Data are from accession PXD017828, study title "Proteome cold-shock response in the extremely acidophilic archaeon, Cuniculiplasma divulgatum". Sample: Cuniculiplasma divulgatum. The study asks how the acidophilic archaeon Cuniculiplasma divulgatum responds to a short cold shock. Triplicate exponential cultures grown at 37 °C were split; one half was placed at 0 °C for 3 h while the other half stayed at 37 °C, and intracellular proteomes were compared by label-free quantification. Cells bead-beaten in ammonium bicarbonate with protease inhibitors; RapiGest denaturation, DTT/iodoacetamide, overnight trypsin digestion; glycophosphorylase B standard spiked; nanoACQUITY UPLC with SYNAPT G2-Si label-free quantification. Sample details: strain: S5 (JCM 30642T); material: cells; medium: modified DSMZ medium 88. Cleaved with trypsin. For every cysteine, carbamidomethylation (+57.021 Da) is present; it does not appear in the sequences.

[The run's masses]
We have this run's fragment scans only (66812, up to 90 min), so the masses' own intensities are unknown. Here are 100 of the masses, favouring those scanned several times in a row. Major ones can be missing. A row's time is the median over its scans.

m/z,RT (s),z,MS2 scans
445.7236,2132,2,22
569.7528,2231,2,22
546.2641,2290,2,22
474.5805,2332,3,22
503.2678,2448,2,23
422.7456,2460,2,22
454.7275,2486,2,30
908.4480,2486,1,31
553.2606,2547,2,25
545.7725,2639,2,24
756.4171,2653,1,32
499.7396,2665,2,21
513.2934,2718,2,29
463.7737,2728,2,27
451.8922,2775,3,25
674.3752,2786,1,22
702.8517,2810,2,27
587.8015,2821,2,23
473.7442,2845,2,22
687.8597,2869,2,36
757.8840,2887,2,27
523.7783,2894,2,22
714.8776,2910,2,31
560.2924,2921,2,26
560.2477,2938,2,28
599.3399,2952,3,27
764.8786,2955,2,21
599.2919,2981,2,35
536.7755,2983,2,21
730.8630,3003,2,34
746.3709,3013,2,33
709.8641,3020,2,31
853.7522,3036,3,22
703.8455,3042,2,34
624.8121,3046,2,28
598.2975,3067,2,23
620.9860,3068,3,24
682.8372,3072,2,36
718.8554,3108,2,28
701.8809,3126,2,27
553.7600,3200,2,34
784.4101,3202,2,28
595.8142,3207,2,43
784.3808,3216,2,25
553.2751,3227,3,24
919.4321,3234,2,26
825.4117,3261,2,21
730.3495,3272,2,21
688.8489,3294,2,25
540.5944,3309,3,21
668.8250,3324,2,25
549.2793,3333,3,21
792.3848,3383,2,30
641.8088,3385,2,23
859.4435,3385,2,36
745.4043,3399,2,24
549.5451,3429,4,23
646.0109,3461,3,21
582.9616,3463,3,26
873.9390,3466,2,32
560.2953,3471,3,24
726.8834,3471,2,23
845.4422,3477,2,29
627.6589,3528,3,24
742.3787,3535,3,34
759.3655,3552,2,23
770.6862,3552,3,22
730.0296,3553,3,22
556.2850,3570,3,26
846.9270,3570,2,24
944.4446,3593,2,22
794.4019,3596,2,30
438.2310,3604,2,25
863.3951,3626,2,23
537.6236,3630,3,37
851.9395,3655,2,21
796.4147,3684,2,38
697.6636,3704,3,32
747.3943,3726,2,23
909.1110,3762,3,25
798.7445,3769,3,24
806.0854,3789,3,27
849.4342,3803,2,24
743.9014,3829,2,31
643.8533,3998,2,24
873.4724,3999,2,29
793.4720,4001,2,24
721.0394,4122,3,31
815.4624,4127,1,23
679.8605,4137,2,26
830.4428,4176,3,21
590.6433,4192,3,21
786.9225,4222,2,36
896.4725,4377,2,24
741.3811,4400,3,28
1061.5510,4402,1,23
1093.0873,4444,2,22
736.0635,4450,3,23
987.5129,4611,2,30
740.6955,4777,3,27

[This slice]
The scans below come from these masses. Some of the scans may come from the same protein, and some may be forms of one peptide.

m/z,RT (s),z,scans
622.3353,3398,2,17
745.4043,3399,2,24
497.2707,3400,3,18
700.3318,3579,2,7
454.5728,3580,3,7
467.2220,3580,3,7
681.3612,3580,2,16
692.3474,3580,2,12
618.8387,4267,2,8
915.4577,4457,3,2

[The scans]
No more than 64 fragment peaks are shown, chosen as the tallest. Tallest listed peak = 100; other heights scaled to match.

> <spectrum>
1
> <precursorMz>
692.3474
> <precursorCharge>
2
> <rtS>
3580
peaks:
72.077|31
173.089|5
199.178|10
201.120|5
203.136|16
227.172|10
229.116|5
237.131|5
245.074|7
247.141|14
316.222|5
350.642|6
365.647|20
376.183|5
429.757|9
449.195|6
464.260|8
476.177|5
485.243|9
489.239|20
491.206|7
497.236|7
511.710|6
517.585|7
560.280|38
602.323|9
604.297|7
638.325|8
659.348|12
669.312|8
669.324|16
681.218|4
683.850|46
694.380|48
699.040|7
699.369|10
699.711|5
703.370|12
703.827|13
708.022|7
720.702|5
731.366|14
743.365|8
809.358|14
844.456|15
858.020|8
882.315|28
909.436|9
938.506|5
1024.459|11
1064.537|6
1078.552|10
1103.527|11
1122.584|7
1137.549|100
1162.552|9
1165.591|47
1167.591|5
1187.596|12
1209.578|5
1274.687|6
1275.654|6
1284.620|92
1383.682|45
ID: VFLDEVVAEANR + a sodium ion in place of a proton (+21.982 Da) (site open), 0.90
Labelled peaks: y4 489.24; y5 560.28; y6 659.35; y8 909.44; y9 1024.46; y10 1137.55; y11 1284.62; b2 247.14; b11 1209.58; parent 1383.68

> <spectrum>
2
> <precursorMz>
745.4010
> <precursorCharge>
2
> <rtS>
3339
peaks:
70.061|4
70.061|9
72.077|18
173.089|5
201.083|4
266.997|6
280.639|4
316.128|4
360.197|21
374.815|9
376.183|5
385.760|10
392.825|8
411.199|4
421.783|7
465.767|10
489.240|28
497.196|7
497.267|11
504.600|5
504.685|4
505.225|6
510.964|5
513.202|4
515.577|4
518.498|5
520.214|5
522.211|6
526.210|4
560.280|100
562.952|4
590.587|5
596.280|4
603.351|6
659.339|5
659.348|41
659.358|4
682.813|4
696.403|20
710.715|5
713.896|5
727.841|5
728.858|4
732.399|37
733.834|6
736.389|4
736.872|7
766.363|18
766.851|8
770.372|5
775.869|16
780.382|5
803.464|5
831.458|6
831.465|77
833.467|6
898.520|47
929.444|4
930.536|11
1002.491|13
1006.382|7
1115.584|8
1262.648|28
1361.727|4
Relative to scan 1, this peptide measures about 106.11 Da heavier. Recurring here: that scan's y4, y5 and y6.
ID: KVFLDEVVAEANR, 0.99
Labelled peaks: y3 360.20; y4 489.24; y5 560.28; y6 659.35; y9 1002.49; y10 1115.58; y11 1262.65; y12 1361.73; b5 603.35; b6 732.40; b7 831.46; b8 930.54; b8++ 465.77; a7 803.46; parent-H2O++ 736.39

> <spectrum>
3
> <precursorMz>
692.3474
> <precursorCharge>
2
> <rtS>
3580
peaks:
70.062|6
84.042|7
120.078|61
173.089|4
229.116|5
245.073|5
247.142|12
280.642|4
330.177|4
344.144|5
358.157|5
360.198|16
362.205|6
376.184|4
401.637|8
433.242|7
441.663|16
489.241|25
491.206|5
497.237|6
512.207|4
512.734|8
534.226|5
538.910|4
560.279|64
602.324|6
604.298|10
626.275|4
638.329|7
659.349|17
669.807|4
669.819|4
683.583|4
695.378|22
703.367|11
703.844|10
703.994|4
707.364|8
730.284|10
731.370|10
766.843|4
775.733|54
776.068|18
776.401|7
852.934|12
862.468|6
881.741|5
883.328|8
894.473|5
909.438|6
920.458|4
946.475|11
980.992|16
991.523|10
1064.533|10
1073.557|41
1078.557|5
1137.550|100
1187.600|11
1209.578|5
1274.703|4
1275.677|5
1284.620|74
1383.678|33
Same precursor as scan 1 and at about the same time. A modification may sit on another residue here, which would move the fragments between the two sites. Shared peaks include that scan's b2, b11, y4, y5, y6, y10 and y11.
ID: VFLDEVVAEANR with a sodium ion in place of a proton (+21.982 Da); the site is not settled, 0.90
Labelled peaks: y3 360.20; y4 489.24; y5 560.28; y6 659.35; y6++ 330.18; y9++ 512.73; y10 1137.55; y11 1284.62; b2 247.14; b4 497.24; b5 626.28; b11 1209.58; parent 1383.68; internal EV 229.12

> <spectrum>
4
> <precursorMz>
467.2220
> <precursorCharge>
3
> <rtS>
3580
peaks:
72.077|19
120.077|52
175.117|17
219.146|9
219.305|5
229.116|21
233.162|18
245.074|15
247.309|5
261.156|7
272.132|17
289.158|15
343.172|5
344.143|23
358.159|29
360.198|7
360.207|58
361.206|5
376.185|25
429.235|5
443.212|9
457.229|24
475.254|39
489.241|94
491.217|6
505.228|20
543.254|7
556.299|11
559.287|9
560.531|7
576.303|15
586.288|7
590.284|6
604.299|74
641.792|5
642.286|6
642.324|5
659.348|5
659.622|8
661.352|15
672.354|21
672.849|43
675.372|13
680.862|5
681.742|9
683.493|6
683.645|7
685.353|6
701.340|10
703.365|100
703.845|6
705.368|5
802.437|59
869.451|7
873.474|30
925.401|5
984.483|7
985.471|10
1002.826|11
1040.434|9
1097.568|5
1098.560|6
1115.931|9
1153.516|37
Compared with scan 1, this peptide measures about 15.96 Da heavier. Shifted by that mass: that scan's y8 to 925.40, y9 to 1040.43, y10 to 1153.52.
ID: VFLDEVVAEANR with a calcium ion in place of two protons (+37.947 Da) (unlocalised), 0.90
Labelled peaks: y1 175.12; y2 289.16; y3 360.20; y8 925.40; y9 1040.43; y10 1153.52; b4 475.25; b5 604.30; b6 703.37; b7 802.44; b8 873.47; y2-NH3 272.13; y3-NH3 343.17; y11-H2O++ 641.79; y11-NH3++ 642.29; b5-H2O 586.29; b6-H2O 685.35; a2 219.15; a5 576.30; a6 675.37; internal DEV 344.14; internal LDE 358.16; internal FLD 376.19; internal DEVV 443.21; internal LDEV 457.23; internal FLDE 505.23

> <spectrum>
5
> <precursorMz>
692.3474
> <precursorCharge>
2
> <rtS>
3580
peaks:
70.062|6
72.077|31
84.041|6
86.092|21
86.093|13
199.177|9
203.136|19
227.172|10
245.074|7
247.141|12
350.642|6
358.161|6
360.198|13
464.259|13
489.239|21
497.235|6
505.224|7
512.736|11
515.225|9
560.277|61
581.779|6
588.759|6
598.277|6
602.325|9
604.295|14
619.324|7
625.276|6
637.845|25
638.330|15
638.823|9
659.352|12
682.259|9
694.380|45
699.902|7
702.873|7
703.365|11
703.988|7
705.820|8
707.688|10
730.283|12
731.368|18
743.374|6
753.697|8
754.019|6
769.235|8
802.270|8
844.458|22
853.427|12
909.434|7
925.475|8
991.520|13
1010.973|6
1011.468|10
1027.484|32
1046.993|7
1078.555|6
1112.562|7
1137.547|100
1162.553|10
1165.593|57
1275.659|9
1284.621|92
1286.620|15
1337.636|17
The same precursor as scan 1 and at about the same time. Recurring here: scan 1's b2, y4, y5, y6, y8, y10 and y11.
ID: VFLDEVVAEANR with a sodium ion in place of a proton (+21.982 Da) (unlocalised), 0.90
Labelled peaks: y3 360.20; y4 489.24; y5 560.28; y6 659.35; y8 909.43; y9++ 512.74; y10 1137.55; y11 1284.62; b2 247.14

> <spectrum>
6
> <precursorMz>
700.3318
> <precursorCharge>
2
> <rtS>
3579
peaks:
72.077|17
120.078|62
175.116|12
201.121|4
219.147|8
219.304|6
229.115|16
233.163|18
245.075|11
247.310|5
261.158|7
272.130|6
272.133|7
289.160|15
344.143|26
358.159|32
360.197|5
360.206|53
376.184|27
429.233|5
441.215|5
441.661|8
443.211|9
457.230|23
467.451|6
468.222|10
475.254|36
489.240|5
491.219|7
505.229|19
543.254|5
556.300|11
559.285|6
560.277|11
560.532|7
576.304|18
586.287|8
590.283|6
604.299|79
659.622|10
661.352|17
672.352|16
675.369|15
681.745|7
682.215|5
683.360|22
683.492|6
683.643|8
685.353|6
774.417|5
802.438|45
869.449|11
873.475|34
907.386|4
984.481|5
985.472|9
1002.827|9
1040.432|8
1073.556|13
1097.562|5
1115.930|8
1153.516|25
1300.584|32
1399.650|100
Same neutral mass as scan 4, at another charge and at about the same time. A modification may sit on another residue here, which would move the fragments between the two sites. Shared peaks include that scan's b5, b7, b8, y1, y2, y3, y9 and y10.
ID: VFLDEVVAEANR with a potassium ion in place of a proton (+37.956 Da); the site is not settled, 0.90
Labelled peaks: y1 175.12; y2 289.16; y3 360.20; y9 1040.43; y10 1153.52; y11 1300.58; b4 475.25; b5 604.30; b7 802.44; b8 873.48; y2-NH3 272.13; y8-H2O 907.39; b5-H2O 586.29; b6-H2O 685.35; a2 219.15; parent 1399.65; internal DEV 344.14; internal LDE 358.16; internal FLD 376.18; internal DEVV 443.21; internal LDEV 457.23; internal FLDE 505.23; imm. F 120.08

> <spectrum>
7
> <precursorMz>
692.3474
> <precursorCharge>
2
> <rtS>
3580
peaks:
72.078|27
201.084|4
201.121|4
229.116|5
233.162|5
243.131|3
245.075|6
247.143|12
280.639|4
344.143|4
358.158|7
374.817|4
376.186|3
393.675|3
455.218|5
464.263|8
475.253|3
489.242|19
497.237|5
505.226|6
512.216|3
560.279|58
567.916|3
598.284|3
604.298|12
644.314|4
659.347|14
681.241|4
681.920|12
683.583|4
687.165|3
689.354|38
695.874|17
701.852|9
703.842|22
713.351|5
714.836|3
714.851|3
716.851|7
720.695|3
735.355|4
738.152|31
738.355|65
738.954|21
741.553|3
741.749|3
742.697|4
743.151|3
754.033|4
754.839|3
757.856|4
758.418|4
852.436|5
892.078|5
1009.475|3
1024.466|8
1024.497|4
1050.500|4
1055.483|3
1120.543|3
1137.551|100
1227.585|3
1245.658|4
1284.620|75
Same precursor as scan 1 and at about the same time. A modification may sit on another residue here, which would move the fragments between the two sites. The peaks in common include that scan's b2, y4, y5, y6, y9, y10 and y11.
ID: VFLDEVVAEANR + a sodium ion in place of a proton (+21.982 Da) (site open), 0.90
Labelled peaks: y4 489.24; y5 560.28; y6 659.35; y7 758.42; y9 1024.47; y10 1137.55; y11 1284.62; b2 247.14; b4 497.24; b9 1024.50

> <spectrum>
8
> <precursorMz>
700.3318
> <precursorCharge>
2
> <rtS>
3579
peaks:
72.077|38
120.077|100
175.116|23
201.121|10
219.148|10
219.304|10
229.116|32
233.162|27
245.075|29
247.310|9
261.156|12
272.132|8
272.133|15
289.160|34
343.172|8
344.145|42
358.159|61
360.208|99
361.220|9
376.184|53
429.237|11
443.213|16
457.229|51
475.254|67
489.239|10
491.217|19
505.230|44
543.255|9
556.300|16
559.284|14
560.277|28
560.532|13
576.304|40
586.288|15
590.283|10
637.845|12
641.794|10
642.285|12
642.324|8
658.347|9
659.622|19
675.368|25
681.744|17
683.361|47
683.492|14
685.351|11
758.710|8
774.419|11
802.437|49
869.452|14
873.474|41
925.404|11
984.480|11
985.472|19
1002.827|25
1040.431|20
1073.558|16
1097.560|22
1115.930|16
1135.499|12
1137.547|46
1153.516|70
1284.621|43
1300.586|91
Same precursor as scan 6 and at about the same time. Shared peaks include that scan's b4, b7, b8, y1, y2, y9, y10 and y11.
ID: VFLDEVVAEANR plus a potassium ion in place of a proton (+37.956 Da), site not determined, 0.90
Labelled peaks: y1 175.12; y2 289.16; y8 925.40; y9 1040.43; y10 1153.52; y11 1300.59; b4 475.25; b7 802.44; b8 873.47; y2-NH3 272.13; y3-NH3 343.17; y10-H2O 1135.50; y11-H2O++ 641.79; y11-NH3++ 642.29; b5-H2O 586.29; b6-H2O 685.35; a2 219.15; internal DEV 344.15; internal LDE 358.16; internal FLD 376.18; internal DEVV 443.21; internal LDEV 457.23; imm. F 120.08

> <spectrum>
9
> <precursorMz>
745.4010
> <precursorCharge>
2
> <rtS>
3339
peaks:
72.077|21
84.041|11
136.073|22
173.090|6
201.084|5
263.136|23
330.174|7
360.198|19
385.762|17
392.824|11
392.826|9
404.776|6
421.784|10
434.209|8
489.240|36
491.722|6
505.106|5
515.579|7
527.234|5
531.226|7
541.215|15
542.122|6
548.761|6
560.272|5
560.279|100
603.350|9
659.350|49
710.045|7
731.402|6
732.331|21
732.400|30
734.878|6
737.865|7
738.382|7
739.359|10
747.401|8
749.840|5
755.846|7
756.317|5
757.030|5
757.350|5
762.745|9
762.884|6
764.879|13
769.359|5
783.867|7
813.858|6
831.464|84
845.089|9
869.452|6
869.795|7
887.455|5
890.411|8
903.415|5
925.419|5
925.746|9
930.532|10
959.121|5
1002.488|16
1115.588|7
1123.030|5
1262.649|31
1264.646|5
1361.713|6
Same precursor as scan 2 and at about the same time. The peaks in common include that scan's y3, y4, y5, y6, y9, y10, y11 and y12.
ID: KVFLDEVVAEANR, 0.99
Labelled peaks: y3 360.20; y4 489.24; y5 560.28; y6 659.35; y6++ 330.17; y8 887.46; y9 1002.49; y10 1115.59; y11 1262.65; y12 1361.71; b5 603.35; b6 732.40; b7 831.46; b8 930.53; y8-H2O 869.45

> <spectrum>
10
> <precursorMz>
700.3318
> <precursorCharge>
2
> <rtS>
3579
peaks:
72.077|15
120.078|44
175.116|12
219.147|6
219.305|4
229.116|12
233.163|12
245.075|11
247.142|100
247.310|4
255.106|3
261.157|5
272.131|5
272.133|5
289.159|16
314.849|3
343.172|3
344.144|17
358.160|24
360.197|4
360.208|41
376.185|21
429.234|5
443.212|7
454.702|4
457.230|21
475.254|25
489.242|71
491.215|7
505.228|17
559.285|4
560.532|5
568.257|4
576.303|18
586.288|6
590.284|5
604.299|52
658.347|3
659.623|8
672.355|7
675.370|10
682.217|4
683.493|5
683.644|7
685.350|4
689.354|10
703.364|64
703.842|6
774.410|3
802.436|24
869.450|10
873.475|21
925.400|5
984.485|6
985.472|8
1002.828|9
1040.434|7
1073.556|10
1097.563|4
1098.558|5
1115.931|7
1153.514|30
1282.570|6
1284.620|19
Same neutral mass as scan 4, at another charge and at about the same time. Recurring here: that scan's b7, b8, y1, y2, y3, y8, y9 and y10.
ID: VFLDEVVAEANR plus a calcium ion in place of two protons (+37.947 Da), site not determined, 0.90
Labelled peaks: y1 175.12; y2 289.16; y3 360.20; y8 925.40; y9 1040.43; y10 1153.51; b2 247.14; b4 475.25; b5 604.30; b6 703.36; b7 802.44; b8 873.48; y2-NH3 272.13; y3-NH3 343.17; y10-H2O++ 568.26; y11-H2O 1282.57; b5-H2O 586.29; b6-H2O 685.35; a2 219.15; a5 576.30; a6 675.37; internal LD 229.12; internal FL-CO 233.16; internal DE 245.08; internal FL 261.16; internal DEV 344.14; internal LDE 358.16; internal FLD 376.19; internal DEVV 443.21; internal LDEV 457.23; internal FLDE 505.23; imm. F 120.08

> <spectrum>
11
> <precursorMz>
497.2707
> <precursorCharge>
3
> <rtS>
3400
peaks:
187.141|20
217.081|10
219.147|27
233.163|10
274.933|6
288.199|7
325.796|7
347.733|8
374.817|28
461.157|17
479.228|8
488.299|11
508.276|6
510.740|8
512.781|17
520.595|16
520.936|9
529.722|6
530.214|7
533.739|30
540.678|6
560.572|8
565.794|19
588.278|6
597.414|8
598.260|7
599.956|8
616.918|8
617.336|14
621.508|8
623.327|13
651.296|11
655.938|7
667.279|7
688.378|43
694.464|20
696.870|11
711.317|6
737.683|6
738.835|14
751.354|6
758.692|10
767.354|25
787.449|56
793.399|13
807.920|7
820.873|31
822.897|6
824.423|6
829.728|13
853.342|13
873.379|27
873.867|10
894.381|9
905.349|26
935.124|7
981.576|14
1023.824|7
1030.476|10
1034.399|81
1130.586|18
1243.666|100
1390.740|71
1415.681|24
Compared with scan 6, this peptide measures about 90.14 Da heavier. Moved by the same mass: that scan's y9 to 1130.59 (y10 here), y10 to 1243.67 (y11 here), y11 to 1390.74 (y12 here).
ID: VFLDEVVAEANRK, 0.99
Labelled peaks: y4 488.30; y5 617.34; y6 688.38; y7 787.45; y9++ 508.28; y10 1130.59; y10++ 565.79; y11 1243.67; y12 1390.74; a2 219.15

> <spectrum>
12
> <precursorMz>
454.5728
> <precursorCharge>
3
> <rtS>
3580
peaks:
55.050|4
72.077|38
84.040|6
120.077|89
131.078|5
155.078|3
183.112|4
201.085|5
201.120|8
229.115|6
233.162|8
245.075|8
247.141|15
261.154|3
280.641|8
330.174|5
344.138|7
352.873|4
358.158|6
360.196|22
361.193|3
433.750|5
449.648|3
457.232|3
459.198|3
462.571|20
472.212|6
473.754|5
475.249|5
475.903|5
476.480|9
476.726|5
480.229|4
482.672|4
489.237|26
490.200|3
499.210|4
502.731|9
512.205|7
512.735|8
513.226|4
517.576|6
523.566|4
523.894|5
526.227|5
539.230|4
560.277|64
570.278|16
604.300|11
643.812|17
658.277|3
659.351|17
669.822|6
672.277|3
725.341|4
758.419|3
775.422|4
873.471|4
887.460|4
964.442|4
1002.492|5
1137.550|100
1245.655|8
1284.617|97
Against scan 1, this peptide measures about 21.98 Da lighter. The peaks in common include scan 1's b2, y4, y5 and y6. Shifted by that mass: that scan's y8 to 887.46, y9 to 1002.49.
ID: VFLDEVVAEANR, 0.99
Labelled peaks: y3 360.20; y4 489.24; y5 560.28; y5++ 280.64; y6 659.35; y6++ 330.17; y7 758.42; y8 887.46; y9 1002.49; b2 247.14; b4 475.25; b5 604.30; b8 873.47; y4-NH3 472.21; internal LDE 358.16

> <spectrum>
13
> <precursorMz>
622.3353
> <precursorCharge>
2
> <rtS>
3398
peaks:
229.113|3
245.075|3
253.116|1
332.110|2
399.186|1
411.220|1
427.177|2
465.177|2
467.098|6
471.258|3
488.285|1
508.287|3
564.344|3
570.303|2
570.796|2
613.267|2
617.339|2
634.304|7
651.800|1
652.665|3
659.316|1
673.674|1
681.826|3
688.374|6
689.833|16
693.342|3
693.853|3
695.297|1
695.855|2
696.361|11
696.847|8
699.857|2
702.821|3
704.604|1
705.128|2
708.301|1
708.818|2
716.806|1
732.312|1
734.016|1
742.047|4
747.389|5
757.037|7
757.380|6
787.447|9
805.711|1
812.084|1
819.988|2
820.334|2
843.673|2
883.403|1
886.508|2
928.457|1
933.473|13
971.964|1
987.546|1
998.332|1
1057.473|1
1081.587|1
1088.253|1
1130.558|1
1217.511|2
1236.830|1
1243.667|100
Relative to scan 11, the neutral mass is about 246.13 Da lighter. Shared peaks include scan 11's y5, y6, y7 and y9++.
ID: LDEVVAEANRK, 0.90
Labelled peaks: y4 488.29; y5 617.34; y6 688.37; y7 787.45; y8 886.51; y9++ 508.29; y10 1130.56; parent 1243.67

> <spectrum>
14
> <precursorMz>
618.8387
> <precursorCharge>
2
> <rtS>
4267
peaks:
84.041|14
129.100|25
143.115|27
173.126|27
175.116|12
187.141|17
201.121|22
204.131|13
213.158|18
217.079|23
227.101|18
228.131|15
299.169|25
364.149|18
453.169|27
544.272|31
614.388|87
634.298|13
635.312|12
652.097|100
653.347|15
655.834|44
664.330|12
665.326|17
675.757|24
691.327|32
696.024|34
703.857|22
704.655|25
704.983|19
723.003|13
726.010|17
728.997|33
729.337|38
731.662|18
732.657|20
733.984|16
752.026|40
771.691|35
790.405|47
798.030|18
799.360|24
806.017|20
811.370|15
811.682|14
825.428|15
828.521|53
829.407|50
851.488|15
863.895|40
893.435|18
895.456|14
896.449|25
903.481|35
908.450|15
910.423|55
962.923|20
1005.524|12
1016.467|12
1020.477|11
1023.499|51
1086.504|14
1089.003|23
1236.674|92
ID: INLAGFGIFER, 0.90
Labelled peaks: y1 175.12; y7 825.43; y8 896.45; b2 228.13; parent 1236.67

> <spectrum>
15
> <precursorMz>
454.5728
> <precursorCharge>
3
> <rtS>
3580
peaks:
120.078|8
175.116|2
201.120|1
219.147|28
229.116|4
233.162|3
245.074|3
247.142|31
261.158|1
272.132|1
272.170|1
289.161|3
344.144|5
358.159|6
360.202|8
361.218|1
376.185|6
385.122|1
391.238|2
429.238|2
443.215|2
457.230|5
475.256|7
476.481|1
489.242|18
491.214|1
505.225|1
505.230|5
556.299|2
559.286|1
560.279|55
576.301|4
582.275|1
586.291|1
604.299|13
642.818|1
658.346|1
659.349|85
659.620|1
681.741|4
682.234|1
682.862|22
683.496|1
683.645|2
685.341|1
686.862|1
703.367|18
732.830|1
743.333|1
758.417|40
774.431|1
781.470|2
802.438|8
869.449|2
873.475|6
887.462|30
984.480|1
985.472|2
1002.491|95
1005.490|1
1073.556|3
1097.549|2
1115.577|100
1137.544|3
Same precursor as scan 12 and at about the same time. Recurring here: that scan's b8, y3, y4, y5, y6, y7, y8 and y9.
ID: VFLDEVVAEANR, 0.99
Labelled peaks: y1 175.12; y2 289.16; y3 360.20; y4 489.24; y5 560.28; y6 659.35; y7 758.42; y8 887.46; y9 1002.49; y10 1115.58; b2 247.14; b4 475.26; b5 604.30; b6 703.37; b7 802.44; b8 873.48; b10 1073.56; y2-NH3 272.13; y8-H2O 869.45; y9-H2O 984.48; y9-NH3 985.47; y10-H2O 1097.55; b5-H2O 586.29; a2 219.15; a5 576.30; internal DEV 344.14; internal LDE 358.16; internal FLD 376.19; internal DEVV 443.22; internal LDEV 457.23; internal FLDE 505.23

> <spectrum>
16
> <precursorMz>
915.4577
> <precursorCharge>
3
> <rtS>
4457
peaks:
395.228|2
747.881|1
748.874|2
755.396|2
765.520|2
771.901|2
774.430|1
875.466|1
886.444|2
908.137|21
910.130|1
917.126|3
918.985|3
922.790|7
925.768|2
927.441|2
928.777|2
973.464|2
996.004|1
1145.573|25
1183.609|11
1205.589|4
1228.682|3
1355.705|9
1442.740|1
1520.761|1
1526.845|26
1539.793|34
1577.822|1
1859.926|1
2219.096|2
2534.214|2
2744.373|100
ID: none found

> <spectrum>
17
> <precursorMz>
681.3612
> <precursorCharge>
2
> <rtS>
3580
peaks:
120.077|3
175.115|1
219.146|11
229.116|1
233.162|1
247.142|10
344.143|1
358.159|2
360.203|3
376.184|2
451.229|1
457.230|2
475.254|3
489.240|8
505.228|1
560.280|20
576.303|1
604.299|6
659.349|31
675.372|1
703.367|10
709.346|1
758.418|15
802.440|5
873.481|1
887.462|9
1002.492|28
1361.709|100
The same neutral mass as scan 12, at another charge and at about the same time. Shared peaks include scan 12's b8, y3, y4, y5, y6, y7, y8 and y9.
ID: VFLDEVVAEANR, 0.90
Labelled peaks: y3 360.20; y4 489.24; y5 560.28; y6 659.35; y7 758.42; y8 887.46; y9 1002.49; b2 247.14; b4 475.25; b5 604.30; b6 703.37; b7 802.44; b8 873.48; a2 219.15; a5 576.30; a6 675.37; parent 1361.71; internal LDE 358.16; internal LDEV 457.23; internal FLDE 505.23

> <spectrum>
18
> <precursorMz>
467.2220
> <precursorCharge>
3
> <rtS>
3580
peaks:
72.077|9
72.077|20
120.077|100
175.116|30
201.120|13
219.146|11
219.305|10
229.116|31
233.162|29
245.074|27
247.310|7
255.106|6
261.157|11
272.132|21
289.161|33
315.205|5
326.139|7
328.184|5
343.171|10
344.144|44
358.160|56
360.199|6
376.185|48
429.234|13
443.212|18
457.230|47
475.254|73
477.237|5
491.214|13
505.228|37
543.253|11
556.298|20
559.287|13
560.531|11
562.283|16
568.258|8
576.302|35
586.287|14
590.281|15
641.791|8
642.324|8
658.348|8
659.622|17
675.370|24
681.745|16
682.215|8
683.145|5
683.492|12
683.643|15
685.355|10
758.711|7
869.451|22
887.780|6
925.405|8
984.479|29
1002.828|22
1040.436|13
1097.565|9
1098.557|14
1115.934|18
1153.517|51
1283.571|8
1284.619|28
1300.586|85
Same precursor as scan 4 and at about the same time. The peaks in common include scan 4's b4, y1, y2, y3, y8, y9 and y10.
ID: VFLDEVVAEANR with a calcium ion in place of two protons (+37.947 Da) (unlocalised), 0.90
Labelled peaks: y1 175.12; y2 289.16; y3 360.20; y8 925.41; y9 1040.44; y10 1153.52; y11 1300.59; b4 475.25; y2-NH3 272.13; y3-NH3 343.17; y10-H2O++ 568.26; y11-NH3 1283.57; y11-H2O++ 641.79; b5-H2O 586.29; b6-H2O 685.36; a2 219.15; internal EVV 328.18; internal DEV 344.14; internal LDE 358.16; internal FLD 376.19; internal DEVV 443.21; internal LDEV 457.23; internal FLDE 505.23

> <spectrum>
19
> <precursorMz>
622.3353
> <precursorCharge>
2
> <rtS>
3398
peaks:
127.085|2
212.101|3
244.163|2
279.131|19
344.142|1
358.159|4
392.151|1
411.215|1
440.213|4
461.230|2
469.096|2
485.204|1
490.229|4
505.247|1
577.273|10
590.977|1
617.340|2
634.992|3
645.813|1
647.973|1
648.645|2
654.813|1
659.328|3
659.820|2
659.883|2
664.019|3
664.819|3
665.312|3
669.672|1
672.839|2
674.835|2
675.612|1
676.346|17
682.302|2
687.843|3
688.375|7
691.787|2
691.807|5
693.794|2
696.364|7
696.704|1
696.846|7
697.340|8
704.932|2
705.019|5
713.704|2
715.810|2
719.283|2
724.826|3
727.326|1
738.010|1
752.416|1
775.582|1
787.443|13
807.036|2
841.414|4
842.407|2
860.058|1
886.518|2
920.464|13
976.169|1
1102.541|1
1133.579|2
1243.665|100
The same precursor as scan 13 and at about the same time. Shared peaks include that scan's y5, y6, y7 and y8.
ID: LDEVVAEANRK, 0.60
Labelled peaks: y5 617.34; y6 688.38; y7 787.44; y8 886.52; b3 358.16; parent 1243.67

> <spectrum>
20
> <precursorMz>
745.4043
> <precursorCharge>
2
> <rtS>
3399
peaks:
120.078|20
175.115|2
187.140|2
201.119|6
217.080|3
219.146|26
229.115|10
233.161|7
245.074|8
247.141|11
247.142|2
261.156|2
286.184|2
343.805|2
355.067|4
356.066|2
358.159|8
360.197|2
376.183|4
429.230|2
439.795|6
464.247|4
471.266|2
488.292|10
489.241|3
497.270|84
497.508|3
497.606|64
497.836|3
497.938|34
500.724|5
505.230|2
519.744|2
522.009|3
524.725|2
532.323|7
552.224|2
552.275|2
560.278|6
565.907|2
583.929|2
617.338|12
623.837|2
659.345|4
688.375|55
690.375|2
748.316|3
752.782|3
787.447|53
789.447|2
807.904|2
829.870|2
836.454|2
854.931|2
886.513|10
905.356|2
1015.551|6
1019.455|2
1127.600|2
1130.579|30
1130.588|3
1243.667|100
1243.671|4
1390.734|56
The same neutral mass as scan 11, at another charge and at about the same time. Shared peaks include scan 11's y4, y5, y6, y7, y10, y11 and y12.
ID: VFLDEVVAEANRK, 0.99
Labelled peaks: y4 488.29; y5 617.34; y6 688.38; y7 787.45; y8 886.51; y9 1015.55; y10 1130.58; y11 1243.67; y12 1390.73; b2 247.14; y2-NH3 286.18; y4-NH3 471.27; a2 219.15; internal LDE 358.16; internal FLDE 505.23

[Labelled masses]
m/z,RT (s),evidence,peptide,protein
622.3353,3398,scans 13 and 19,LDEVVAEANRK,Nucleoid DNA-binding protein (A0A1N5W8E4)
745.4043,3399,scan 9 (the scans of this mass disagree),KVFLDEVVAEANR,Nucleoid DNA-binding protein (A0A1N5W8E4)
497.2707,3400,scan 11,VFLDEVVAEANRK,Nucleoid DNA-binding protein (A0A1N5W8E4)
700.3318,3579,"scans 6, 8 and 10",VFLDEVVAEANR + a potassium ion in place of a proton (+37.956 Da) (site open),Nucleoid DNA-binding protein (A0A1N5W8E4)
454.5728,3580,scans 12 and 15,VFLDEVVAEANR,Nucleoid DNA-binding protein (A0A1N5W8E4)
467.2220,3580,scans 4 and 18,"VFLDEVVAEANR, carrying a calcium ion in place of two protons (+37.947 Da) at an undetermined site",Nucleoid DNA-binding protein (A0A1N5W8E4)
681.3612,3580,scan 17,VFLDEVVAEANR,Nucleoid DNA-binding protein (A0A1N5W8E4)
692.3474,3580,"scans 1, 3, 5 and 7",VFLDEVVAEANR + a sodium ion in place of a proton (+21.982 Da) (site open),Nucleoid DNA-binding protein (A0A1N5W8E4)
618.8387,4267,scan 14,INLAGFGIFER,Nucleoid DNA-binding protein (A0A1N5W8E4)
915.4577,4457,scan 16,unknown,-

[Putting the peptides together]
- Scans 1, 2, 3, 4, 5, 6, 7, 8, 9, 10, 11, 12, 13, 14, 15, 17, 18 and 20: 5 peptides of Nucleoid DNA-binding protein (CPM_1683, A0A1N5W8E4). These scans cover residues 27-40 and 43-53 of its 90 residues. Scan 19 may belong here too.